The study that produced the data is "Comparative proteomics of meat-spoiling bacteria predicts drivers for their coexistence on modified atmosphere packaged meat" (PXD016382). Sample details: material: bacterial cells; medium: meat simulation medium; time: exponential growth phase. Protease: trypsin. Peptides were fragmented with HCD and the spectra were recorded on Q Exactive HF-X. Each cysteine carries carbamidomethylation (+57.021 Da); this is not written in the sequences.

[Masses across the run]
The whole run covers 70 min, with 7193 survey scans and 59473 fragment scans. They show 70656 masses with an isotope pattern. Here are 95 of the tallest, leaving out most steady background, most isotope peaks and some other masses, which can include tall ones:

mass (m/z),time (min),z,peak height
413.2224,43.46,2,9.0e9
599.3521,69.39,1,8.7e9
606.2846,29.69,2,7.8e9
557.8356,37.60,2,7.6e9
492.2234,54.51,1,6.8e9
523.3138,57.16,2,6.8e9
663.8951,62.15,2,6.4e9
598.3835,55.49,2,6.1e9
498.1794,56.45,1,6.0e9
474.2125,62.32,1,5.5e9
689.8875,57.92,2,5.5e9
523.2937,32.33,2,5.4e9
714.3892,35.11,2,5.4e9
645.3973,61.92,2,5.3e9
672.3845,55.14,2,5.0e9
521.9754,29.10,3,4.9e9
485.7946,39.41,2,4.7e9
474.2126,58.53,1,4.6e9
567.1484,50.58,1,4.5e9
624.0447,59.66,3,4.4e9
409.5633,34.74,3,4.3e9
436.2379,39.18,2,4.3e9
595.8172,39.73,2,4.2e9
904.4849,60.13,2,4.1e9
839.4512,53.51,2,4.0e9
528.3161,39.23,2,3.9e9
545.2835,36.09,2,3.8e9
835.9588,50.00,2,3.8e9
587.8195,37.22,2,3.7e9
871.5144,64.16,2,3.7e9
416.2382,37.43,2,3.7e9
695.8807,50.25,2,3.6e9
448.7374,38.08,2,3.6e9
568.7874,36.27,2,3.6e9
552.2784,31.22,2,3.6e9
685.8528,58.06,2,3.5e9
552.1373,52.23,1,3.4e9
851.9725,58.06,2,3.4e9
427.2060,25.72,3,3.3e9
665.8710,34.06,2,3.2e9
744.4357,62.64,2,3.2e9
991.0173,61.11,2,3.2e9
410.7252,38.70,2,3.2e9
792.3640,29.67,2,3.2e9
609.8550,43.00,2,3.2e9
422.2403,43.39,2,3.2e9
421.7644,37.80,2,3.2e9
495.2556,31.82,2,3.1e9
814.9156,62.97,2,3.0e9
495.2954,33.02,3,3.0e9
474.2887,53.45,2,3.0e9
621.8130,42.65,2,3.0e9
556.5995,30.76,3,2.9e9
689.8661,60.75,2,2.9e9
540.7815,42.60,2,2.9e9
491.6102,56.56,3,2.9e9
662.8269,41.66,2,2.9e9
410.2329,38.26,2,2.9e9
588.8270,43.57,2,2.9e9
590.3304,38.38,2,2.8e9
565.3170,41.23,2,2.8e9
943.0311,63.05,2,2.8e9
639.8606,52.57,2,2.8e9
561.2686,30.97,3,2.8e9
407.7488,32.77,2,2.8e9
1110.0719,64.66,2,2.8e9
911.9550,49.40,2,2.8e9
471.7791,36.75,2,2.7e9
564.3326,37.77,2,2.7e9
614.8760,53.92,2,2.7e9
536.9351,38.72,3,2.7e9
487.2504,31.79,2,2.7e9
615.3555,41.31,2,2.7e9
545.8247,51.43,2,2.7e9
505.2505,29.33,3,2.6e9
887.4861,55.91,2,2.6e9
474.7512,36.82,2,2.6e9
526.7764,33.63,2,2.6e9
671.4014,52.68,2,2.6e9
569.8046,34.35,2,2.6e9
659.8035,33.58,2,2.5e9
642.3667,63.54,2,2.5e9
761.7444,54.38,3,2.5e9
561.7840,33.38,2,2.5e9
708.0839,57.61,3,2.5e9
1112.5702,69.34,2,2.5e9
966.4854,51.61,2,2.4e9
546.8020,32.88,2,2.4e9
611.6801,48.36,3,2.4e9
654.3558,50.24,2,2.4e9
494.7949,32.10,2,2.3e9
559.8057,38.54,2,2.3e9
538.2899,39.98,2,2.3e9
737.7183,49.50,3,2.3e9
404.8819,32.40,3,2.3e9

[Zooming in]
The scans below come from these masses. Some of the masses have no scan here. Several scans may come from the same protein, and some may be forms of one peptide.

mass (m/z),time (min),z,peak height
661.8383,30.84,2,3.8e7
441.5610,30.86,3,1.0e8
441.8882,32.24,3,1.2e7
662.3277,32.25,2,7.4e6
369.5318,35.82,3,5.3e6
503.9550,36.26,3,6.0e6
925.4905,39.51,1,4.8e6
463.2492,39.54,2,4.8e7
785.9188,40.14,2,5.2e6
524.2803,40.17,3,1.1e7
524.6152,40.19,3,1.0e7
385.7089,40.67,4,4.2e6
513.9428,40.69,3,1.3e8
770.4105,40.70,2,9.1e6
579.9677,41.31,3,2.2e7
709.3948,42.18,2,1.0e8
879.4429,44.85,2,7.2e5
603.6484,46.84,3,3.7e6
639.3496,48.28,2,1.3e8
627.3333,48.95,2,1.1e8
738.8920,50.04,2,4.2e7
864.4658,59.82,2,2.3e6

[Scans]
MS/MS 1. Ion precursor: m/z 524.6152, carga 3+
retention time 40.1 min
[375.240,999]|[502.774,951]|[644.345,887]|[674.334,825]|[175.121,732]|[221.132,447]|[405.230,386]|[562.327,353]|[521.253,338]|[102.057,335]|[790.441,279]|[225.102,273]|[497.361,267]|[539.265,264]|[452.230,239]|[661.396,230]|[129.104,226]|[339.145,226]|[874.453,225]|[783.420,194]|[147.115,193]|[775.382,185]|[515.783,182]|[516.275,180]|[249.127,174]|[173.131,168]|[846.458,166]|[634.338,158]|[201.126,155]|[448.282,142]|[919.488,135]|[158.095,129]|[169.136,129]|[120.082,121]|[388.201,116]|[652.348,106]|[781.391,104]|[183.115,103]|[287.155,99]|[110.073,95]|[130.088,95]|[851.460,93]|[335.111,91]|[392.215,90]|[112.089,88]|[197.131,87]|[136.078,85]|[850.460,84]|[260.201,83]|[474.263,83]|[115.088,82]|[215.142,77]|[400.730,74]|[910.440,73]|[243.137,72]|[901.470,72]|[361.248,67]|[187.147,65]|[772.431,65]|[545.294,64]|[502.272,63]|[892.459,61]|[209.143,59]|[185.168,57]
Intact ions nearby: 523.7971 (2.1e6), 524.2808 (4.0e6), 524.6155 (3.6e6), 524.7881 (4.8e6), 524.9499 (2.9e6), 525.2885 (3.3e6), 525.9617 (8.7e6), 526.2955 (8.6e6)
Interpretation: SHNISLEEVNSTIK via the M+1 peak
Assignment confidence: near certain
What each peak is: 102.057 immonium E, 110.073 immonium H, 129.104 y1-H2O, 130.088 y1-NH3, 147.115 y1, 225.102 b2, 260.201 y2, 339.145 b3, 361.248 y3, 448.282 y4, 452.230 b4, 521.253 b5-H2O, 539.265 b5, 562.327 y5, 634.338 b6-H2O, 652.348 b6, 661.396 y6, 772.431 y7-H2O, 781.391 b7, 790.441 y7, 901.470 y8-H2O, 910.440 b8, 919.488 y8

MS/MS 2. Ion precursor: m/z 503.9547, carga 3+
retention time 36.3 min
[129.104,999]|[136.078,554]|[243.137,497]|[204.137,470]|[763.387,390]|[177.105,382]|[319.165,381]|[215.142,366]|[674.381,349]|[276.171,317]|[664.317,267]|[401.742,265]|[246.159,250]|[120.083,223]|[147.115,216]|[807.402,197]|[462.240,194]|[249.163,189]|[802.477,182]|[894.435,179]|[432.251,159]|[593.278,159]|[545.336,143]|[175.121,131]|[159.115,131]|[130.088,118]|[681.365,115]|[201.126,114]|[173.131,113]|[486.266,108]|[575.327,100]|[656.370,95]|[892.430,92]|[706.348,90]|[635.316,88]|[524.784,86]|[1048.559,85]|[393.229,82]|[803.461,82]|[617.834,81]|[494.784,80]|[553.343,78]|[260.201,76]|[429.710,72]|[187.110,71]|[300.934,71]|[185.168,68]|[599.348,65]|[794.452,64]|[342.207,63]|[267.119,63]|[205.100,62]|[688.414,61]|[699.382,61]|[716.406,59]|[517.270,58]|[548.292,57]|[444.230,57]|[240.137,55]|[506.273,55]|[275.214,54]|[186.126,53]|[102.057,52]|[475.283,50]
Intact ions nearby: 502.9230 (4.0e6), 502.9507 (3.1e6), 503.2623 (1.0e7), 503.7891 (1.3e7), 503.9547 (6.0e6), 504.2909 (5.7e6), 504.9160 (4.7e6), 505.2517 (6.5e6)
Interpretation: KDIPVYLYDQKK
Assignment confidence: very likely
What each peak is: 129.104 y1-H2O, 130.088 y1-NH3, 136.078 immonium Y, 147.115 y1, 275.214 y2, 553.343 b5, 681.365 y5, 688.414 a6, 699.382 b6-NH3, 716.406 b6, 794.452 y6

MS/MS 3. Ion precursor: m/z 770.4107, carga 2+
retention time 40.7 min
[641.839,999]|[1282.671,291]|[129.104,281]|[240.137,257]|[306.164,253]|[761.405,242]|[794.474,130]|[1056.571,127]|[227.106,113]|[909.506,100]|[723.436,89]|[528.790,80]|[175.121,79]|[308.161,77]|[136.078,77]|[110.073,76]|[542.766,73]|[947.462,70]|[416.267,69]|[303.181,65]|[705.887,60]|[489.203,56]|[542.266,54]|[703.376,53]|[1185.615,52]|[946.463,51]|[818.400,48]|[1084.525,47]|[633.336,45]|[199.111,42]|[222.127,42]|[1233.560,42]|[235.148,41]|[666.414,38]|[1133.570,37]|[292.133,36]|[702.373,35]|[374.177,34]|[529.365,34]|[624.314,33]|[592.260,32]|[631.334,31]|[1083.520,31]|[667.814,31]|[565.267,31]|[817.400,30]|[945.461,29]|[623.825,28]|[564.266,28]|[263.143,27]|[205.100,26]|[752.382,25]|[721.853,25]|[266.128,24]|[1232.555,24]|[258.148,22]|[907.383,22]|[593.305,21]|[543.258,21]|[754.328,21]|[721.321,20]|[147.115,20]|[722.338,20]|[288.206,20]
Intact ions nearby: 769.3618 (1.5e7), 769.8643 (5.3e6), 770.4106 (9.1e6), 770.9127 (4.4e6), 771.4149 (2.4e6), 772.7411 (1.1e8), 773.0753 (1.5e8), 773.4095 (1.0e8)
Interpretation: EKPEFDAGHILGAR
Assignment confidence: near certain
What each peak is: 110.073 immonium H, 175.121 y1, 199.111 internal PE-CO, 227.106 internal PE, 240.137 b2-H2O, 258.148 b2, 266.128 internal AGH, 303.181 y3, 374.177 internal PEF, 416.267 y4, 489.203 internal PEFD, 528.790 y10(2+), 641.839 y12(2+), 666.414 y6, 705.887 y13(2+), 723.436 y7, 761.405 precursor-H2O(2+), 794.474 y8, 909.506 y9, 1056.571 y10, 1185.615 y11, 1282.671 y12
Likely also present: GFSYHQDAPLDMR (2+), giving 205.100 b2, 292.133 b3, 306.164 y2, 592.260 b5, 631.334 y5, 702.373 y6, 817.400 y7, 945.461 y8

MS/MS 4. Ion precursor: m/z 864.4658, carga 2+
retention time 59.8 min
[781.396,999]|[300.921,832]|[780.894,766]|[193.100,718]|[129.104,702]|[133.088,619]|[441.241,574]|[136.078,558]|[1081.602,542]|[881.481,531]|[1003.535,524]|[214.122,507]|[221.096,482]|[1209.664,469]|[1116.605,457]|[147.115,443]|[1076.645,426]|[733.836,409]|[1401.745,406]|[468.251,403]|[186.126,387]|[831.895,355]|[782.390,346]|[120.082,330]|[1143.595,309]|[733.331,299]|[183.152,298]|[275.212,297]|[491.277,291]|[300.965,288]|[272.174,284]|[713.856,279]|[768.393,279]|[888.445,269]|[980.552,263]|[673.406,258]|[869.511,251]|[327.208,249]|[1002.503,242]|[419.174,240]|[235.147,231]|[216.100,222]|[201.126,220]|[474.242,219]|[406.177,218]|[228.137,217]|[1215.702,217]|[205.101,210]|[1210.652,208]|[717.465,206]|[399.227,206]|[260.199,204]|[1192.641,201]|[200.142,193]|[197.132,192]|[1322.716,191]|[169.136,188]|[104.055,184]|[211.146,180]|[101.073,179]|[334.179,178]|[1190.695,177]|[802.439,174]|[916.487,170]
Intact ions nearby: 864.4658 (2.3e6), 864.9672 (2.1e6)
Interpretation: GFNSLQTVLNSVYGTK
Assignment confidence: near certain
What each peak is: 101.073 immonium Q, 120.082 immonium F, 129.104 y1-H2O, 136.078 immonium Y, 147.115 y1, 205.101 b2, 327.208 internal VLN, 406.177 b4, 441.241 y8(2+), 468.251 y4, 768.393 y7, 881.481 y8, 980.552 y9, 1081.602 y10, 1143.595 b11-H2O, 1192.641 y11-NH3, 1209.664 y11

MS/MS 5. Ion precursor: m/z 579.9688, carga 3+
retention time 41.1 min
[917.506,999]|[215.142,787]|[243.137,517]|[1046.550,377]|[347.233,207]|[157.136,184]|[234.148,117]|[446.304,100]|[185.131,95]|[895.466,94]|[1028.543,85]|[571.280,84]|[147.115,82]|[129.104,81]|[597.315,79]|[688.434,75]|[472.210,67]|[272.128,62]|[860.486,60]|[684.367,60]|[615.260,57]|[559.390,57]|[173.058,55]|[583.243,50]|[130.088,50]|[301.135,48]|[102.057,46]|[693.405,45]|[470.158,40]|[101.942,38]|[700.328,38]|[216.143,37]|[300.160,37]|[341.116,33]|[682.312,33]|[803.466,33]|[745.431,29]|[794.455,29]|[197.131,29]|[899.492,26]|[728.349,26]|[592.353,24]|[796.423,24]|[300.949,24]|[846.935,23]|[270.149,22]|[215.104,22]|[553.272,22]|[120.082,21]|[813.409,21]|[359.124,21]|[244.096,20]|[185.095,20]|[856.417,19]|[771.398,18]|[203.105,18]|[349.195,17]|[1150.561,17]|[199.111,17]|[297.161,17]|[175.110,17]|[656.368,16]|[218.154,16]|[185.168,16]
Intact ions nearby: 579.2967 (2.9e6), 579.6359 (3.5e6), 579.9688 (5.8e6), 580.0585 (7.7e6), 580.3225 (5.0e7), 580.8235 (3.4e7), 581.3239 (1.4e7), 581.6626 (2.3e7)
Interpretation: none found

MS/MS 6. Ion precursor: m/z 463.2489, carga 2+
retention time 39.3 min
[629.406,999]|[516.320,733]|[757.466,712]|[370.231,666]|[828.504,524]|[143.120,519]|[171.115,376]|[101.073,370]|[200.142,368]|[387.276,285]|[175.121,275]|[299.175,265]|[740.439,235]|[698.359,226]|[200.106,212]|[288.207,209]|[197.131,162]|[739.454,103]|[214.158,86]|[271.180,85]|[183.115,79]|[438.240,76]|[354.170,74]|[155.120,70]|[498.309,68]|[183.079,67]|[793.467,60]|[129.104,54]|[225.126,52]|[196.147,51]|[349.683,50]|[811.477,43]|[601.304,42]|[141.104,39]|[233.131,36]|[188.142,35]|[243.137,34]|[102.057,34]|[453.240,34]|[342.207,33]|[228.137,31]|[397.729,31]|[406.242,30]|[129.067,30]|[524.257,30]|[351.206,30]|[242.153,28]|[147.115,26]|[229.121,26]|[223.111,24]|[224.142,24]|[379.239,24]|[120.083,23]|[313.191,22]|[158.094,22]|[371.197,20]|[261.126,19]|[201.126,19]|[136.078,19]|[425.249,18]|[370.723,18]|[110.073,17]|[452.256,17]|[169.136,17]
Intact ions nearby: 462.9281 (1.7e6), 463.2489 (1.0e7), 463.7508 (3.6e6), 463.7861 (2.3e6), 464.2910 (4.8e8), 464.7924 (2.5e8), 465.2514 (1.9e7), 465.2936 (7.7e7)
Interpretation: NIPYSGFK
Assignment confidence: very likely
What each peak is: 120.083 immonium F, 129.104 y1-H2O, 136.078 immonium Y, 147.115 y1, 200.142 a2, 228.137 b2, 349.683 y6(2+), 351.206 y3, 438.240 y4, 601.304 y5, 698.359 y6

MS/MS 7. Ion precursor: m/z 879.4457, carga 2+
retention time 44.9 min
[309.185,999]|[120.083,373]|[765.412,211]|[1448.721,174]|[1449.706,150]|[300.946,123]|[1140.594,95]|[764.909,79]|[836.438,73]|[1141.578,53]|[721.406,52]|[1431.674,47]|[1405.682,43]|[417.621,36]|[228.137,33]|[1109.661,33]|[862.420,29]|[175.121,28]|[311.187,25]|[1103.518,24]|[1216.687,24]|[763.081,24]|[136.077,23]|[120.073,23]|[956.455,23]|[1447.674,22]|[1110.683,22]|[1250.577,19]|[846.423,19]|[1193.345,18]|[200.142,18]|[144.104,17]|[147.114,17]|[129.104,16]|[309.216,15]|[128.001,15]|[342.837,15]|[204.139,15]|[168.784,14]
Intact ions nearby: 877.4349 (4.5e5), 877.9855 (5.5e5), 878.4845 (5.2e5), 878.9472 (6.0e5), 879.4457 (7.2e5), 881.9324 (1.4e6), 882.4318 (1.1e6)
Interpretation: none found

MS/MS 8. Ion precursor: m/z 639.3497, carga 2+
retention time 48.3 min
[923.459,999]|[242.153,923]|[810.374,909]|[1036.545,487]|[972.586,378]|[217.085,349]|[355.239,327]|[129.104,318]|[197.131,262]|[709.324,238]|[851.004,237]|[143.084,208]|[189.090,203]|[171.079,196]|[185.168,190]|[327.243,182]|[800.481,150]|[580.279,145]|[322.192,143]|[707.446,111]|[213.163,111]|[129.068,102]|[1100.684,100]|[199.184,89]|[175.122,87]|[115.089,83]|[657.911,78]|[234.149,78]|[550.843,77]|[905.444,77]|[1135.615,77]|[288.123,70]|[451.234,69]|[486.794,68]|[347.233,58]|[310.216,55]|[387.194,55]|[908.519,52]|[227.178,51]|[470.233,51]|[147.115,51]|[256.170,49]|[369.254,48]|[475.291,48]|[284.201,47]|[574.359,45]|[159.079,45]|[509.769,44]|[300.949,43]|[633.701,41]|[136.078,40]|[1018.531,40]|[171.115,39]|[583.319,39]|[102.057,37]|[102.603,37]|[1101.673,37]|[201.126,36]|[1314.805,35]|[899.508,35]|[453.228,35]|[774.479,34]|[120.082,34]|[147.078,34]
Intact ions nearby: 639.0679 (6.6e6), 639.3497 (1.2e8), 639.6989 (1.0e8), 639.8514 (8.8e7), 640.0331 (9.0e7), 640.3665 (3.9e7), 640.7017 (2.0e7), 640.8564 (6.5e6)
Interpretation: AAVILTEEEFR
Assignment confidence: near certain
What each peak is: 102.057 immonium E, 115.089 a2, 120.082 immonium F, 143.084 b2, 171.115 internal AV, 175.122 y1, 185.168 internal VI-CO, 199.184 internal IL-CO, 213.163 internal VI, 227.178 internal IL, 242.153 b3, 284.201 internal AVI, 322.192 y2, 327.243 a4, 355.239 b4, 451.234 y3, 453.228 y7-H2O(2+), 509.769 y8-H2O(2+), 580.279 y4, 709.324 y5, 810.374 y6, 905.444 y7-H2O, 923.459 y7, 1018.531 y8-H2O, 1036.545 y8, 1135.615 y9

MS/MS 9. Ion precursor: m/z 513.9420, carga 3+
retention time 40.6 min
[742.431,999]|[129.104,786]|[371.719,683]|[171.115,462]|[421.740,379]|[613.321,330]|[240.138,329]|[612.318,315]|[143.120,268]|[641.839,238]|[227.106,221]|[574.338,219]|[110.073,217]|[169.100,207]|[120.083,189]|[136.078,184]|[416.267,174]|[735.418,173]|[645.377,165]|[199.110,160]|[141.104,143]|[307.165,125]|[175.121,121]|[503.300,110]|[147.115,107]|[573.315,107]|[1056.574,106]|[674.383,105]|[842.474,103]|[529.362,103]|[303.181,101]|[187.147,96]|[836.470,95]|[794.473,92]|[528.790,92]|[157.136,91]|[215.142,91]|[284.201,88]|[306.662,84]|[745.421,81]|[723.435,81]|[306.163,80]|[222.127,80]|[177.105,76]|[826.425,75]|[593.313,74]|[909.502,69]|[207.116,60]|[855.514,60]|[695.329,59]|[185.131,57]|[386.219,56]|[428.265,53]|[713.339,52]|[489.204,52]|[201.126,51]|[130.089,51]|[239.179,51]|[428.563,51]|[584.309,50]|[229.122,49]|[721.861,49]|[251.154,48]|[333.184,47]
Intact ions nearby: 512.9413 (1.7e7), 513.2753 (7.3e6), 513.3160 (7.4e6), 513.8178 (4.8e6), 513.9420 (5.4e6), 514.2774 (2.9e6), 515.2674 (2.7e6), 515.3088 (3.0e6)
Same neutral mass as scan 3, in a different charge state and at about the same time. The peaks in common include that scan's y3, y4, y7, y8, y9, y10, y10(2+) and y12(2+).
Interpretation: EKPEFDAGHILGAR
Assignment confidence: near certain
What each peak is: 110.073 immonium H, 120.083 immonium F, 169.100 b3-H2O(2+), 175.121 y1, 240.138 b2-H2O, 303.181 y3, 416.267 y4, 489.204 internal PEFD, 528.790 y10(2+), 584.309 y11-H2O(2+), 593.313 y11(2+), 641.839 y12(2+), 723.435 y7, 794.473 y8, 909.502 y9, 1056.574 y10
Likely also present: AVIPAAGLGTR (2+), giving 171.115 b2, 284.201 b3, 503.300 y5, 574.338 y6, 645.377 y7, 742.431 y8, 855.514 y9

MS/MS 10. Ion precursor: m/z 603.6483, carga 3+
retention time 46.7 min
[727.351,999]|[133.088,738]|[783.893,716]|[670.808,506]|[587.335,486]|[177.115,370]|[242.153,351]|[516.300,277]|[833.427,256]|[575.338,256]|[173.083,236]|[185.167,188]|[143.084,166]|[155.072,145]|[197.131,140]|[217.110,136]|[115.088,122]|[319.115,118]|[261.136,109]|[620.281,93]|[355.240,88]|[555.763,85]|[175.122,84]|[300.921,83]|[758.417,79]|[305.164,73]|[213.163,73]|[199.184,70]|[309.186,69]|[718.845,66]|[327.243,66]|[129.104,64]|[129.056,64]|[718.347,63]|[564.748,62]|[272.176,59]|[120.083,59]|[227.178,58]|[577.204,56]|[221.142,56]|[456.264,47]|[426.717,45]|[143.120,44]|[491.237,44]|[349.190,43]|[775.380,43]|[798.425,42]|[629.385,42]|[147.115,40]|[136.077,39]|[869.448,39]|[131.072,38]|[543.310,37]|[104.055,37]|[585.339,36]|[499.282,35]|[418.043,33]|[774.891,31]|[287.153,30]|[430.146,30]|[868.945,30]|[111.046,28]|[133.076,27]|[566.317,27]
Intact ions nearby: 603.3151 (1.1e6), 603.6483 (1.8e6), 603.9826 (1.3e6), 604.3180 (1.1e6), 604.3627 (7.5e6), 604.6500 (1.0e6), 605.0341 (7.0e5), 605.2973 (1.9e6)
Interpretation: AAVILTEEEFRENMR via the M+1 peak
Assignment confidence: near certain
What each peak is: 104.055 immonium M, 115.088 a2, 120.083 immonium F, 143.084 b2, 175.122 y1, 185.167 internal VI-CO, 199.184 internal IL-CO, 213.163 internal VI, 227.178 internal IL, 242.153 b3, 327.243 a4, 355.240 b4, 426.717 y6(2+), 491.237 y7(2+), 555.763 y8(2+), 620.281 y9(2+), 670.808 y10(2+), 718.347 y11-H2O(2+), 718.845 y11-NH3(2+), 727.351 y11(2+), 774.891 y12-H2O(2+), 775.380 y12-NH3(2+), 783.893 y12(2+), 833.427 y13(2+), 868.945 y14(2+), 869.448 y14(2+) iso1

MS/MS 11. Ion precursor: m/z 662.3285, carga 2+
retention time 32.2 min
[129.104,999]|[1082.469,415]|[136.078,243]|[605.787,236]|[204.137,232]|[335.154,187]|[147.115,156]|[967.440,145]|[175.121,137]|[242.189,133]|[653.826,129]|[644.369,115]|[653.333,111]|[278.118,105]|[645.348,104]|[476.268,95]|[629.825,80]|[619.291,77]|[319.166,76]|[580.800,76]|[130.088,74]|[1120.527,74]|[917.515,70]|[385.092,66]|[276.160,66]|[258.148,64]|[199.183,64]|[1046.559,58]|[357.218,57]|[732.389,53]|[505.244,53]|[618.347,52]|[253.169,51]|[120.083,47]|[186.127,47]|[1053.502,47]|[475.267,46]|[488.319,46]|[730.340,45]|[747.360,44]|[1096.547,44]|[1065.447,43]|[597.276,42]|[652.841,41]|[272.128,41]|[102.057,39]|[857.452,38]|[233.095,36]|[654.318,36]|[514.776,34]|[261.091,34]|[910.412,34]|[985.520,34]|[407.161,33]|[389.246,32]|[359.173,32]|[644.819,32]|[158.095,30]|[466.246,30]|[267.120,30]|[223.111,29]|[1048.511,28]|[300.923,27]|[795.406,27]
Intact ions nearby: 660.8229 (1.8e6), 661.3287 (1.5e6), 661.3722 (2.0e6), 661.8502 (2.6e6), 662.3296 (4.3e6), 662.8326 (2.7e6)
Interpretation: LKDGYQNWN(deam)GK
Assignment confidence: near certain
What each peak is: 129.104 y1-H2O, 130.088 y1-NH3, 136.078 immonium Y, 147.115 y1, 186.127 y2-H2O, 204.137 y2, 242.189 b2, 319.166 y3, 357.218 b3, 505.244 y4, 597.276 y10-NH3(2+), 605.787 y10(2+), 619.291 y5, 910.412 y7, 967.440 y8, 1065.447 y9-NH3, 1082.469 y9, 1120.527 b9

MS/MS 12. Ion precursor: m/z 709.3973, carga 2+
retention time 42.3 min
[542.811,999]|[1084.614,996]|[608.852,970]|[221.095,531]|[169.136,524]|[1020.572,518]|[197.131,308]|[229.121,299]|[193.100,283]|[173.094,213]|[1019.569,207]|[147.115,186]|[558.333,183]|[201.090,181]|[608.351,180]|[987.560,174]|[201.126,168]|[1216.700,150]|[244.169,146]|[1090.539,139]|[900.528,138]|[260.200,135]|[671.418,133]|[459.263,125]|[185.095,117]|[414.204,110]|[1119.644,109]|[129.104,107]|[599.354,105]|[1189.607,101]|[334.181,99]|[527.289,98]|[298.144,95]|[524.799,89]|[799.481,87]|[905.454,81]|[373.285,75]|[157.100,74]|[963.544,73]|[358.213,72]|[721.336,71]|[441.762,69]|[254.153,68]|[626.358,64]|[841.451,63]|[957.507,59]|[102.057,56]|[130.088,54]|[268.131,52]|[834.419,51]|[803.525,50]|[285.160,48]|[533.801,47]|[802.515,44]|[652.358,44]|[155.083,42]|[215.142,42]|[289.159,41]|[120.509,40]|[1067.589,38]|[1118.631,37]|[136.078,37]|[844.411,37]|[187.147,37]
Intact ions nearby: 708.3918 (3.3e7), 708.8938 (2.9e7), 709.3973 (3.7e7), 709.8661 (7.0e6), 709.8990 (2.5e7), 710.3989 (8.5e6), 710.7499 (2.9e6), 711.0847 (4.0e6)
Interpretation: GYIPSTQIVTNPK
Assignment confidence: near certain
What each peak is: 129.104 y1-H2O, 130.088 y1-NH3, 136.078 immonium Y, 147.115 y1, 157.100 internal PS-CO, 185.095 internal PS, 193.100 a2, 201.126 internal VT, 221.095 b2, 244.169 y2, 334.181 b3, 358.213 y3, 414.204 internal PSTQ, 441.762 y8-H2O(2+), 459.263 y4, 527.289 internal PSTQI, 533.801 y10-H2O(2+), 542.811 y10(2+), 558.333 y5, 599.354 y11(2+), 626.358 internal PSTQIV, 671.418 y6, 799.481 y7, 900.528 y8, 987.560 y9, 1067.589 y10-NH3, 1084.614 y10
Likely also present: AEPVGCTNTIILK (2+), giving 201.090 b2, 260.200 y2, 298.144 b3, 373.285 y3, 802.515 y7, 1019.569 y9

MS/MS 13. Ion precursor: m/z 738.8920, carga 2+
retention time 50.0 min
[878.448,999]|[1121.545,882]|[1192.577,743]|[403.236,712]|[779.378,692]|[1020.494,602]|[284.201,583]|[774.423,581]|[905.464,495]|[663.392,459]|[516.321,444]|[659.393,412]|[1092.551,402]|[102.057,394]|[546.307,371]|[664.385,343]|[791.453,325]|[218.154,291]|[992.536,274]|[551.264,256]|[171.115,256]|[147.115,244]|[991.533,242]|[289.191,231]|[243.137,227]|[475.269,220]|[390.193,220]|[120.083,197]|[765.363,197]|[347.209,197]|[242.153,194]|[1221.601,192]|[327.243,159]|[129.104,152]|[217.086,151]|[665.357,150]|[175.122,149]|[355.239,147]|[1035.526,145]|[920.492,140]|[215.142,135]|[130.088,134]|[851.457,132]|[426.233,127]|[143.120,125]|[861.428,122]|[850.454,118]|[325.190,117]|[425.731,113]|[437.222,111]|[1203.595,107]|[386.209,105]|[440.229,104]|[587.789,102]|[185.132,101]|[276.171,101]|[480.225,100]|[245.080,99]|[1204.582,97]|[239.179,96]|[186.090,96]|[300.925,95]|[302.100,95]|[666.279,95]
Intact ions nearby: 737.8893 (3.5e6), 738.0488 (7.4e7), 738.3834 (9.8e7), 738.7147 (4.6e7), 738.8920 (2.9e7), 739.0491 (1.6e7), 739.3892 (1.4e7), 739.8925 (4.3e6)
Interpretation: LGIATDMDLAQATR via the M+1 peak
Assignment confidence: near certain
What each peak is: 143.120 a2, 171.115 b2, 175.122 y1, 242.153 internal GIA, 276.171 y2, 284.201 b3, 327.243 a4, 347.209 y3, 355.239 b4, 475.269 y4, 546.307 y5, 587.789 y11-H2O(2+), 659.393 y6, 774.423 y7, 905.464 y8, 1020.494 y9, 1121.545 y10, 1192.577 y11

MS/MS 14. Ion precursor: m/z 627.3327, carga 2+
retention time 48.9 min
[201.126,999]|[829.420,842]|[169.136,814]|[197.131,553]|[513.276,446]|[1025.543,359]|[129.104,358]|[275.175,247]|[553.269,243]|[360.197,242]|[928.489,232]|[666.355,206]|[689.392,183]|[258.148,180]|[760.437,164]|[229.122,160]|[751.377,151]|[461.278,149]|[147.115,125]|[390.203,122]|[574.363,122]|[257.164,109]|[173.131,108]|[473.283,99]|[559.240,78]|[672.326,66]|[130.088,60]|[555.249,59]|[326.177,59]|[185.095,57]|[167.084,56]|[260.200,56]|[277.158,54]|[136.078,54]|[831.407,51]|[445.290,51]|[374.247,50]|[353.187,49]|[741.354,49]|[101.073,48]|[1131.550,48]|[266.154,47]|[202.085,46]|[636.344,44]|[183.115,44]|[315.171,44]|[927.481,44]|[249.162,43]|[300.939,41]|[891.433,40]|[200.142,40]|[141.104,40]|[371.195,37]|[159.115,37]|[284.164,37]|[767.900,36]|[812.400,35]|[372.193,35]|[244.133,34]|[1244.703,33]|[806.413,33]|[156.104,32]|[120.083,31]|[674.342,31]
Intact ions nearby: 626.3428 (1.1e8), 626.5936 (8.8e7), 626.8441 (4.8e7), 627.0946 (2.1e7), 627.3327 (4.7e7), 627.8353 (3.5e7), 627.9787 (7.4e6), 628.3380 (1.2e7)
Interpretation: DIPVYLYDQK
Assignment confidence: near certain
What each peak is: 101.073 immonium Q, 129.104 y1-H2O, 130.088 y1-NH3, 136.078 immonium Y, 147.115 y1, 169.136 internal PV-CO, 197.131 internal PV, 201.126 a2, 229.122 b2, 249.162 internal YL-CO, 257.164 y2-H2O, 258.148 y2-NH3, 275.175 y2, 277.158 internal YL, 326.177 b3, 360.197 internal PVY, 372.193 y3-H2O, 390.203 y3, 473.283 internal IPVY, 513.276 y8(2+), 553.269 y4, 555.249 internal YLYD, 636.344 internal PVYLY, 666.355 y5, 751.377 internal PVYLYD, 812.400 y6-NH3, 829.420 y6, 928.489 y7, 1025.543 y8

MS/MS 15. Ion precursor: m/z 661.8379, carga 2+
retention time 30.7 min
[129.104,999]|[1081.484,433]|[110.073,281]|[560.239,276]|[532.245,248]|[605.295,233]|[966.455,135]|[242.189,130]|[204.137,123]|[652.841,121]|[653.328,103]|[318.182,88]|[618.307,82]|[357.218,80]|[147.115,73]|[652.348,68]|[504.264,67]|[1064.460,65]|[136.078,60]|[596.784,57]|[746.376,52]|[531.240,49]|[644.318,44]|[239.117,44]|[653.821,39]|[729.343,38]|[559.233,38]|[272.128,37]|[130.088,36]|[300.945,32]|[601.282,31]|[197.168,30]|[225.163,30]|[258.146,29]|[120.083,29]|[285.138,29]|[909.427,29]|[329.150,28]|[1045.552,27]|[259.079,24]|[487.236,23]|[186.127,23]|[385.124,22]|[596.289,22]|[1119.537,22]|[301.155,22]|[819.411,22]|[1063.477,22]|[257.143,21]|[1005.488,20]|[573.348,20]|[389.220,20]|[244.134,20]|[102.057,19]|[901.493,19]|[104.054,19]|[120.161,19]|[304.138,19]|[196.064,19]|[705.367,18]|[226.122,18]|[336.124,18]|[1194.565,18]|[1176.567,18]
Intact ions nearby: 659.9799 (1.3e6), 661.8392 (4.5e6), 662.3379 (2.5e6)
Relative to scan 11, the neutral mass is about 0.98 Da lighter. Shared peaks include that scan's b2, b3, y1 and y2. Moved by the same mass: scan 11's b9 to 1119.537, y3 to 318.182, y4 to 504.264, y5 to 618.307, y7 to 909.427.
Interpretation: LKDGYQNWNGK
Assignment confidence: near certain
What each peak is: 129.104 y1-H2O, 130.088 y1-NH3, 136.078 immonium Y, 147.115 y1, 186.127 y2-H2O, 204.137 y2, 225.163 b2-NH3, 242.189 b2, 244.134 internal KD, 301.155 y3-NH3, 318.182 y3, 336.124 internal DGY, 357.218 b3, 487.236 y4-NH3, 504.264 y4, 532.245 y9-H2O(2+), 596.289 y10-H2O(2+), 596.784 y10-NH3(2+), 601.282 y5-NH3, 605.295 y10(2+), 618.307 y5, 653.328 precursor-NH3(2+), 705.367 b6, 729.343 y6-NH3, 819.411 b7, 909.427 y7, 966.455 y8, 1005.488 b8, 1063.477 y9-H2O, 1064.460 y9-NH3, 1081.484 y9, 1119.537 b9, 1176.567 b10

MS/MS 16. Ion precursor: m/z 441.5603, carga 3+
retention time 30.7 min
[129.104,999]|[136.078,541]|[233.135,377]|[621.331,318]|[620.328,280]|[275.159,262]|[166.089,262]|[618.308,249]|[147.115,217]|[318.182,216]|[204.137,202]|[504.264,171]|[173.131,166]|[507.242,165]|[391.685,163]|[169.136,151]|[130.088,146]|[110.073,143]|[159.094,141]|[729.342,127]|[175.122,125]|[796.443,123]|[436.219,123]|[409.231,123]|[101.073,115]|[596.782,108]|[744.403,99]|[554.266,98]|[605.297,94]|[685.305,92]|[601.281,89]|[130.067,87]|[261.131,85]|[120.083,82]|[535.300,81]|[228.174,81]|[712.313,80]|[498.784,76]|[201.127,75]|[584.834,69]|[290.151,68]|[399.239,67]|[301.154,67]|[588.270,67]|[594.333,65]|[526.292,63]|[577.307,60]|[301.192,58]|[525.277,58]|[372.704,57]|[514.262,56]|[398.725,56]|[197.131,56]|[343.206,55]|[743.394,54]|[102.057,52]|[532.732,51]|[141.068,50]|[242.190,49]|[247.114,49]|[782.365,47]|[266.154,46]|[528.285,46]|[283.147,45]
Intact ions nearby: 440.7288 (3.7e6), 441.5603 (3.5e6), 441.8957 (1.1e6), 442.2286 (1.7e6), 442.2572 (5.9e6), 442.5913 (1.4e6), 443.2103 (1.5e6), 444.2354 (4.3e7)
Same neutral mass as scan 15, at another charge and at about the same time. Shared peaks include scan 15's b2, y1, y2, y3, y4, y5 and y10(2+).
Interpretation: LKDGYQNWNGK
Assignment confidence: near certain
What each peak is: 101.073 immonium Q, 129.104 y1-H2O, 130.088 y1-NH3, 136.078 immonium Y, 147.115 y1, 159.094 immonium W, 204.137 y2, 242.190 b2, 301.154 y3-NH3, 318.182 y3, 504.264 y4, 532.732 y9-NH3(2+), 577.307 b5, 596.782 y10-NH3(2+), 601.281 y5-NH3, 605.297 y10(2+), 618.308 y5, 729.342 y6-NH3

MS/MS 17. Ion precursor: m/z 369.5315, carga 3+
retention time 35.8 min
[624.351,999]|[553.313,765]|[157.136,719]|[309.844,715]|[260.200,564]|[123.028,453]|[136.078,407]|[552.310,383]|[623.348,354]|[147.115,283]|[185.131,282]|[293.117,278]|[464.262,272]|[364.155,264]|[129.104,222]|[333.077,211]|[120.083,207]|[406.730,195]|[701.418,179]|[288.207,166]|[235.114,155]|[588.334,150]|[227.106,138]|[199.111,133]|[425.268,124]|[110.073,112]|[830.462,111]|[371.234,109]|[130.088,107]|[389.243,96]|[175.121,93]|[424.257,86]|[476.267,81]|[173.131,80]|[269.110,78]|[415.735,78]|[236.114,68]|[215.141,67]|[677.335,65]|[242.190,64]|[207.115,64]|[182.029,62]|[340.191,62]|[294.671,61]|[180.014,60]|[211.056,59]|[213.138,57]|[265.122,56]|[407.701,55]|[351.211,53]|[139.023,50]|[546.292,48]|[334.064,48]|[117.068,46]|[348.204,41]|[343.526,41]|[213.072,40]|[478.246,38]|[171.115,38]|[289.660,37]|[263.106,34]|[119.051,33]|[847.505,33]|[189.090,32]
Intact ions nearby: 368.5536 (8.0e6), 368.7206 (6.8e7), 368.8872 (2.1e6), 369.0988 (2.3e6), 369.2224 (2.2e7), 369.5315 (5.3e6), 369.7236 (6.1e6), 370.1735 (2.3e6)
Interpretation: no reliable match

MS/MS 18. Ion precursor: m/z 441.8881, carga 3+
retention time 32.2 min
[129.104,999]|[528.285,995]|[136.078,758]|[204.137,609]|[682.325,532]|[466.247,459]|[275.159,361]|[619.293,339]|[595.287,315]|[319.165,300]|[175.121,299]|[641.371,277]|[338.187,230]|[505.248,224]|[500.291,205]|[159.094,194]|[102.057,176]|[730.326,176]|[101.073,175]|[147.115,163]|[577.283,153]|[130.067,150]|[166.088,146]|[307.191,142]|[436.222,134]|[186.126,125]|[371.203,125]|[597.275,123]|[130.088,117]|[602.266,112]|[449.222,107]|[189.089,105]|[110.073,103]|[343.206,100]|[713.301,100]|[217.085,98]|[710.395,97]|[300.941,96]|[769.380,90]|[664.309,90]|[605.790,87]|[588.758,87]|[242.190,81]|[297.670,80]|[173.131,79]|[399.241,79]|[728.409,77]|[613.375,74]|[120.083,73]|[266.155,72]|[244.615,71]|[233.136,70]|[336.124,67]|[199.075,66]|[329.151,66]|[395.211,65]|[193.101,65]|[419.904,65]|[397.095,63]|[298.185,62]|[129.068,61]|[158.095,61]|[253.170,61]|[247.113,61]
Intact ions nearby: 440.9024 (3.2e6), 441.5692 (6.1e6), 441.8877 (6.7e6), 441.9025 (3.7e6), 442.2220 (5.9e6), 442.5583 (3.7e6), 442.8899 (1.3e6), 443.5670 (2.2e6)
Same neutral mass as scan 11, at another charge and at about the same time. Shared peaks include scan 11's b2, y1, y2, y3, y4, y5 and y10(2+).
Interpretation: LKDGYQNWN(deam)GK
Assignment confidence: near certain
What each peak is: 101.073 immonium Q, 129.104 y1-H2O, 130.088 y1-NH3, 136.078 immonium Y, 147.115 y1, 159.094 immonium W, 186.126 y2-H2O, 204.137 y2, 242.190 b2, 244.615 y4-NH3(2+), 319.165 y3, 336.124 internal DGY, 505.248 y4, 597.275 y10-NH3(2+), 602.266 y5-NH3, 605.790 y10(2+), 619.293 y5, 730.326 y6-NH3

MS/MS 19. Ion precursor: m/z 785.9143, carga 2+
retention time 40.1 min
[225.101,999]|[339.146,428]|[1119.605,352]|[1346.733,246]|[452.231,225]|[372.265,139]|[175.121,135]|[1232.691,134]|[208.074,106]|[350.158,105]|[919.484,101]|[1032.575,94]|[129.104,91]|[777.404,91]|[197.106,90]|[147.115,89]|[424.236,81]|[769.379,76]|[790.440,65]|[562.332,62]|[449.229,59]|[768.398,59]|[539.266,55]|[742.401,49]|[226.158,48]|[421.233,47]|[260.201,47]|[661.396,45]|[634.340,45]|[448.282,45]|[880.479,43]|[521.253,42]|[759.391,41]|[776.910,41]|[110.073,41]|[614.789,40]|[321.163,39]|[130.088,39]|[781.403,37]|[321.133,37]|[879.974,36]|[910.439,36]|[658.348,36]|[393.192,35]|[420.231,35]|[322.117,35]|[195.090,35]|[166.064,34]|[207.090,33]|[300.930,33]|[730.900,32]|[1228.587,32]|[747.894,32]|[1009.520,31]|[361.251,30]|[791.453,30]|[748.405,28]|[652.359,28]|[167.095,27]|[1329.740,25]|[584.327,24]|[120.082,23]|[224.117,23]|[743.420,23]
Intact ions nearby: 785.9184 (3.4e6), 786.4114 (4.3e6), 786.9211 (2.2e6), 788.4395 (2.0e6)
Interpretation: SHNISLEEVNSTIK
Assignment confidence: very likely
What each peak is: 110.073 immonium H, 129.104 y1-H2O, 130.088 y1-NH3, 147.115 y1, 197.106 a2, 207.090 b2-H2O, 225.101 b2, 260.201 y2, 321.133 b3-H2O, 322.117 b3-NH3, 339.146 b3, 361.251 y3, 424.236 a4, 448.282 y4, 452.231 b4, 521.253 b5-H2O, 539.266 b5, 562.332 y5, 634.340 b6-H2O, 661.396 y6, 742.401 y13(2+), 776.910 precursor-H2O(2+), 777.404 precursor-NH3(2+), 790.440 y7, 910.439 b8, 919.484 y8, 1032.575 y9, 1119.605 y10, 1232.691 y11, 1346.733 y12

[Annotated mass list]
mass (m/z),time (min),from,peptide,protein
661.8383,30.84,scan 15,LKDGYQNWNGK,Sulfurtransferase (A0A7Z8CWI6)
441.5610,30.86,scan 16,LKDGYQNWNGK,Sulfurtransferase (A0A7Z8CWI6)
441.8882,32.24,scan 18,LKDGYQNWN(deam)GK,Sulfurtransferase (A0A7Z8CWI6)
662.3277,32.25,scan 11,LKDGYQNWN(deam)GK,Sulfurtransferase (A0A7Z8CWI6)
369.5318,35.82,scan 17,not assigned,-
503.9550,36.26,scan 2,KDIPVYLYDQKK,Sulfurtransferase (A0A7Z8CWI6)
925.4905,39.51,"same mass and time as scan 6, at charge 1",NIPYSGFK,Sulfurtransferase (A0A7Z8CWI6)
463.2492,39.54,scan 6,NIPYSGFK,Sulfurtransferase (A0A7Z8CWI6)
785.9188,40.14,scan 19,SHNISLEEVNSTIK,mntH
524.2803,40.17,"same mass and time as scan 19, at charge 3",SHNISLEEVNSTIK,mntH
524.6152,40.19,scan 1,SHNISLEEVNSTIK via the M+1 peak,mntH
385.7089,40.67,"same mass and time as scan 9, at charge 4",EKPEFDAGHILGAR,Sulfurtransferase (A0A7Z8CWI6)
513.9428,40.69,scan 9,EKPEFDAGHILGAR,Sulfurtransferase (A0A7Z8CWI6)
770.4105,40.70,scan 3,EKPEFDAGHILGAR,Sulfurtransferase (A0A7Z8CWI6)
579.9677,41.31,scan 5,not assigned,-
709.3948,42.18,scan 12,GYIPSTQIVTNPK,mntH
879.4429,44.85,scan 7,not assigned,-
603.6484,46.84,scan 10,AAVILTEEEFRENMR via the M+1 peak,Sulfurtransferase (A0A7Z8CWI6)
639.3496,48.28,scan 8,AAVILTEEEFR,Sulfurtransferase (A0A7Z8CWI6)
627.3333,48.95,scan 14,DIPVYLYDQK,Sulfurtransferase (A0A7Z8CWI6)
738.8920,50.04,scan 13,LGIATDMDLAQATR via the M+1 peak,mntH
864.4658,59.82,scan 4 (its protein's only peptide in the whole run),GFNSLQTVLNSVYGTK,Ribonuclease BN (A0A7Z8G6X6) (rests on one peptide)

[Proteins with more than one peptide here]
- Scans 1, 12, 13 and 19: 3 peptides of Divalent metal cation transporter MntH (mntH, A0A7Z8G402). These scans cover residues 16-29, 95-108 and 207-219 of its 450 residues.
- Scans 2, 3, 6, 8, 9, 10, 11, 14, 15, 16 and 18: 7 peptides of Sulfurtransferase (CKN69_12245, A0A7Z8CWI6). These scans cover residues 32-46, 55-76, 84-95 and 116-126 of its 130 residues.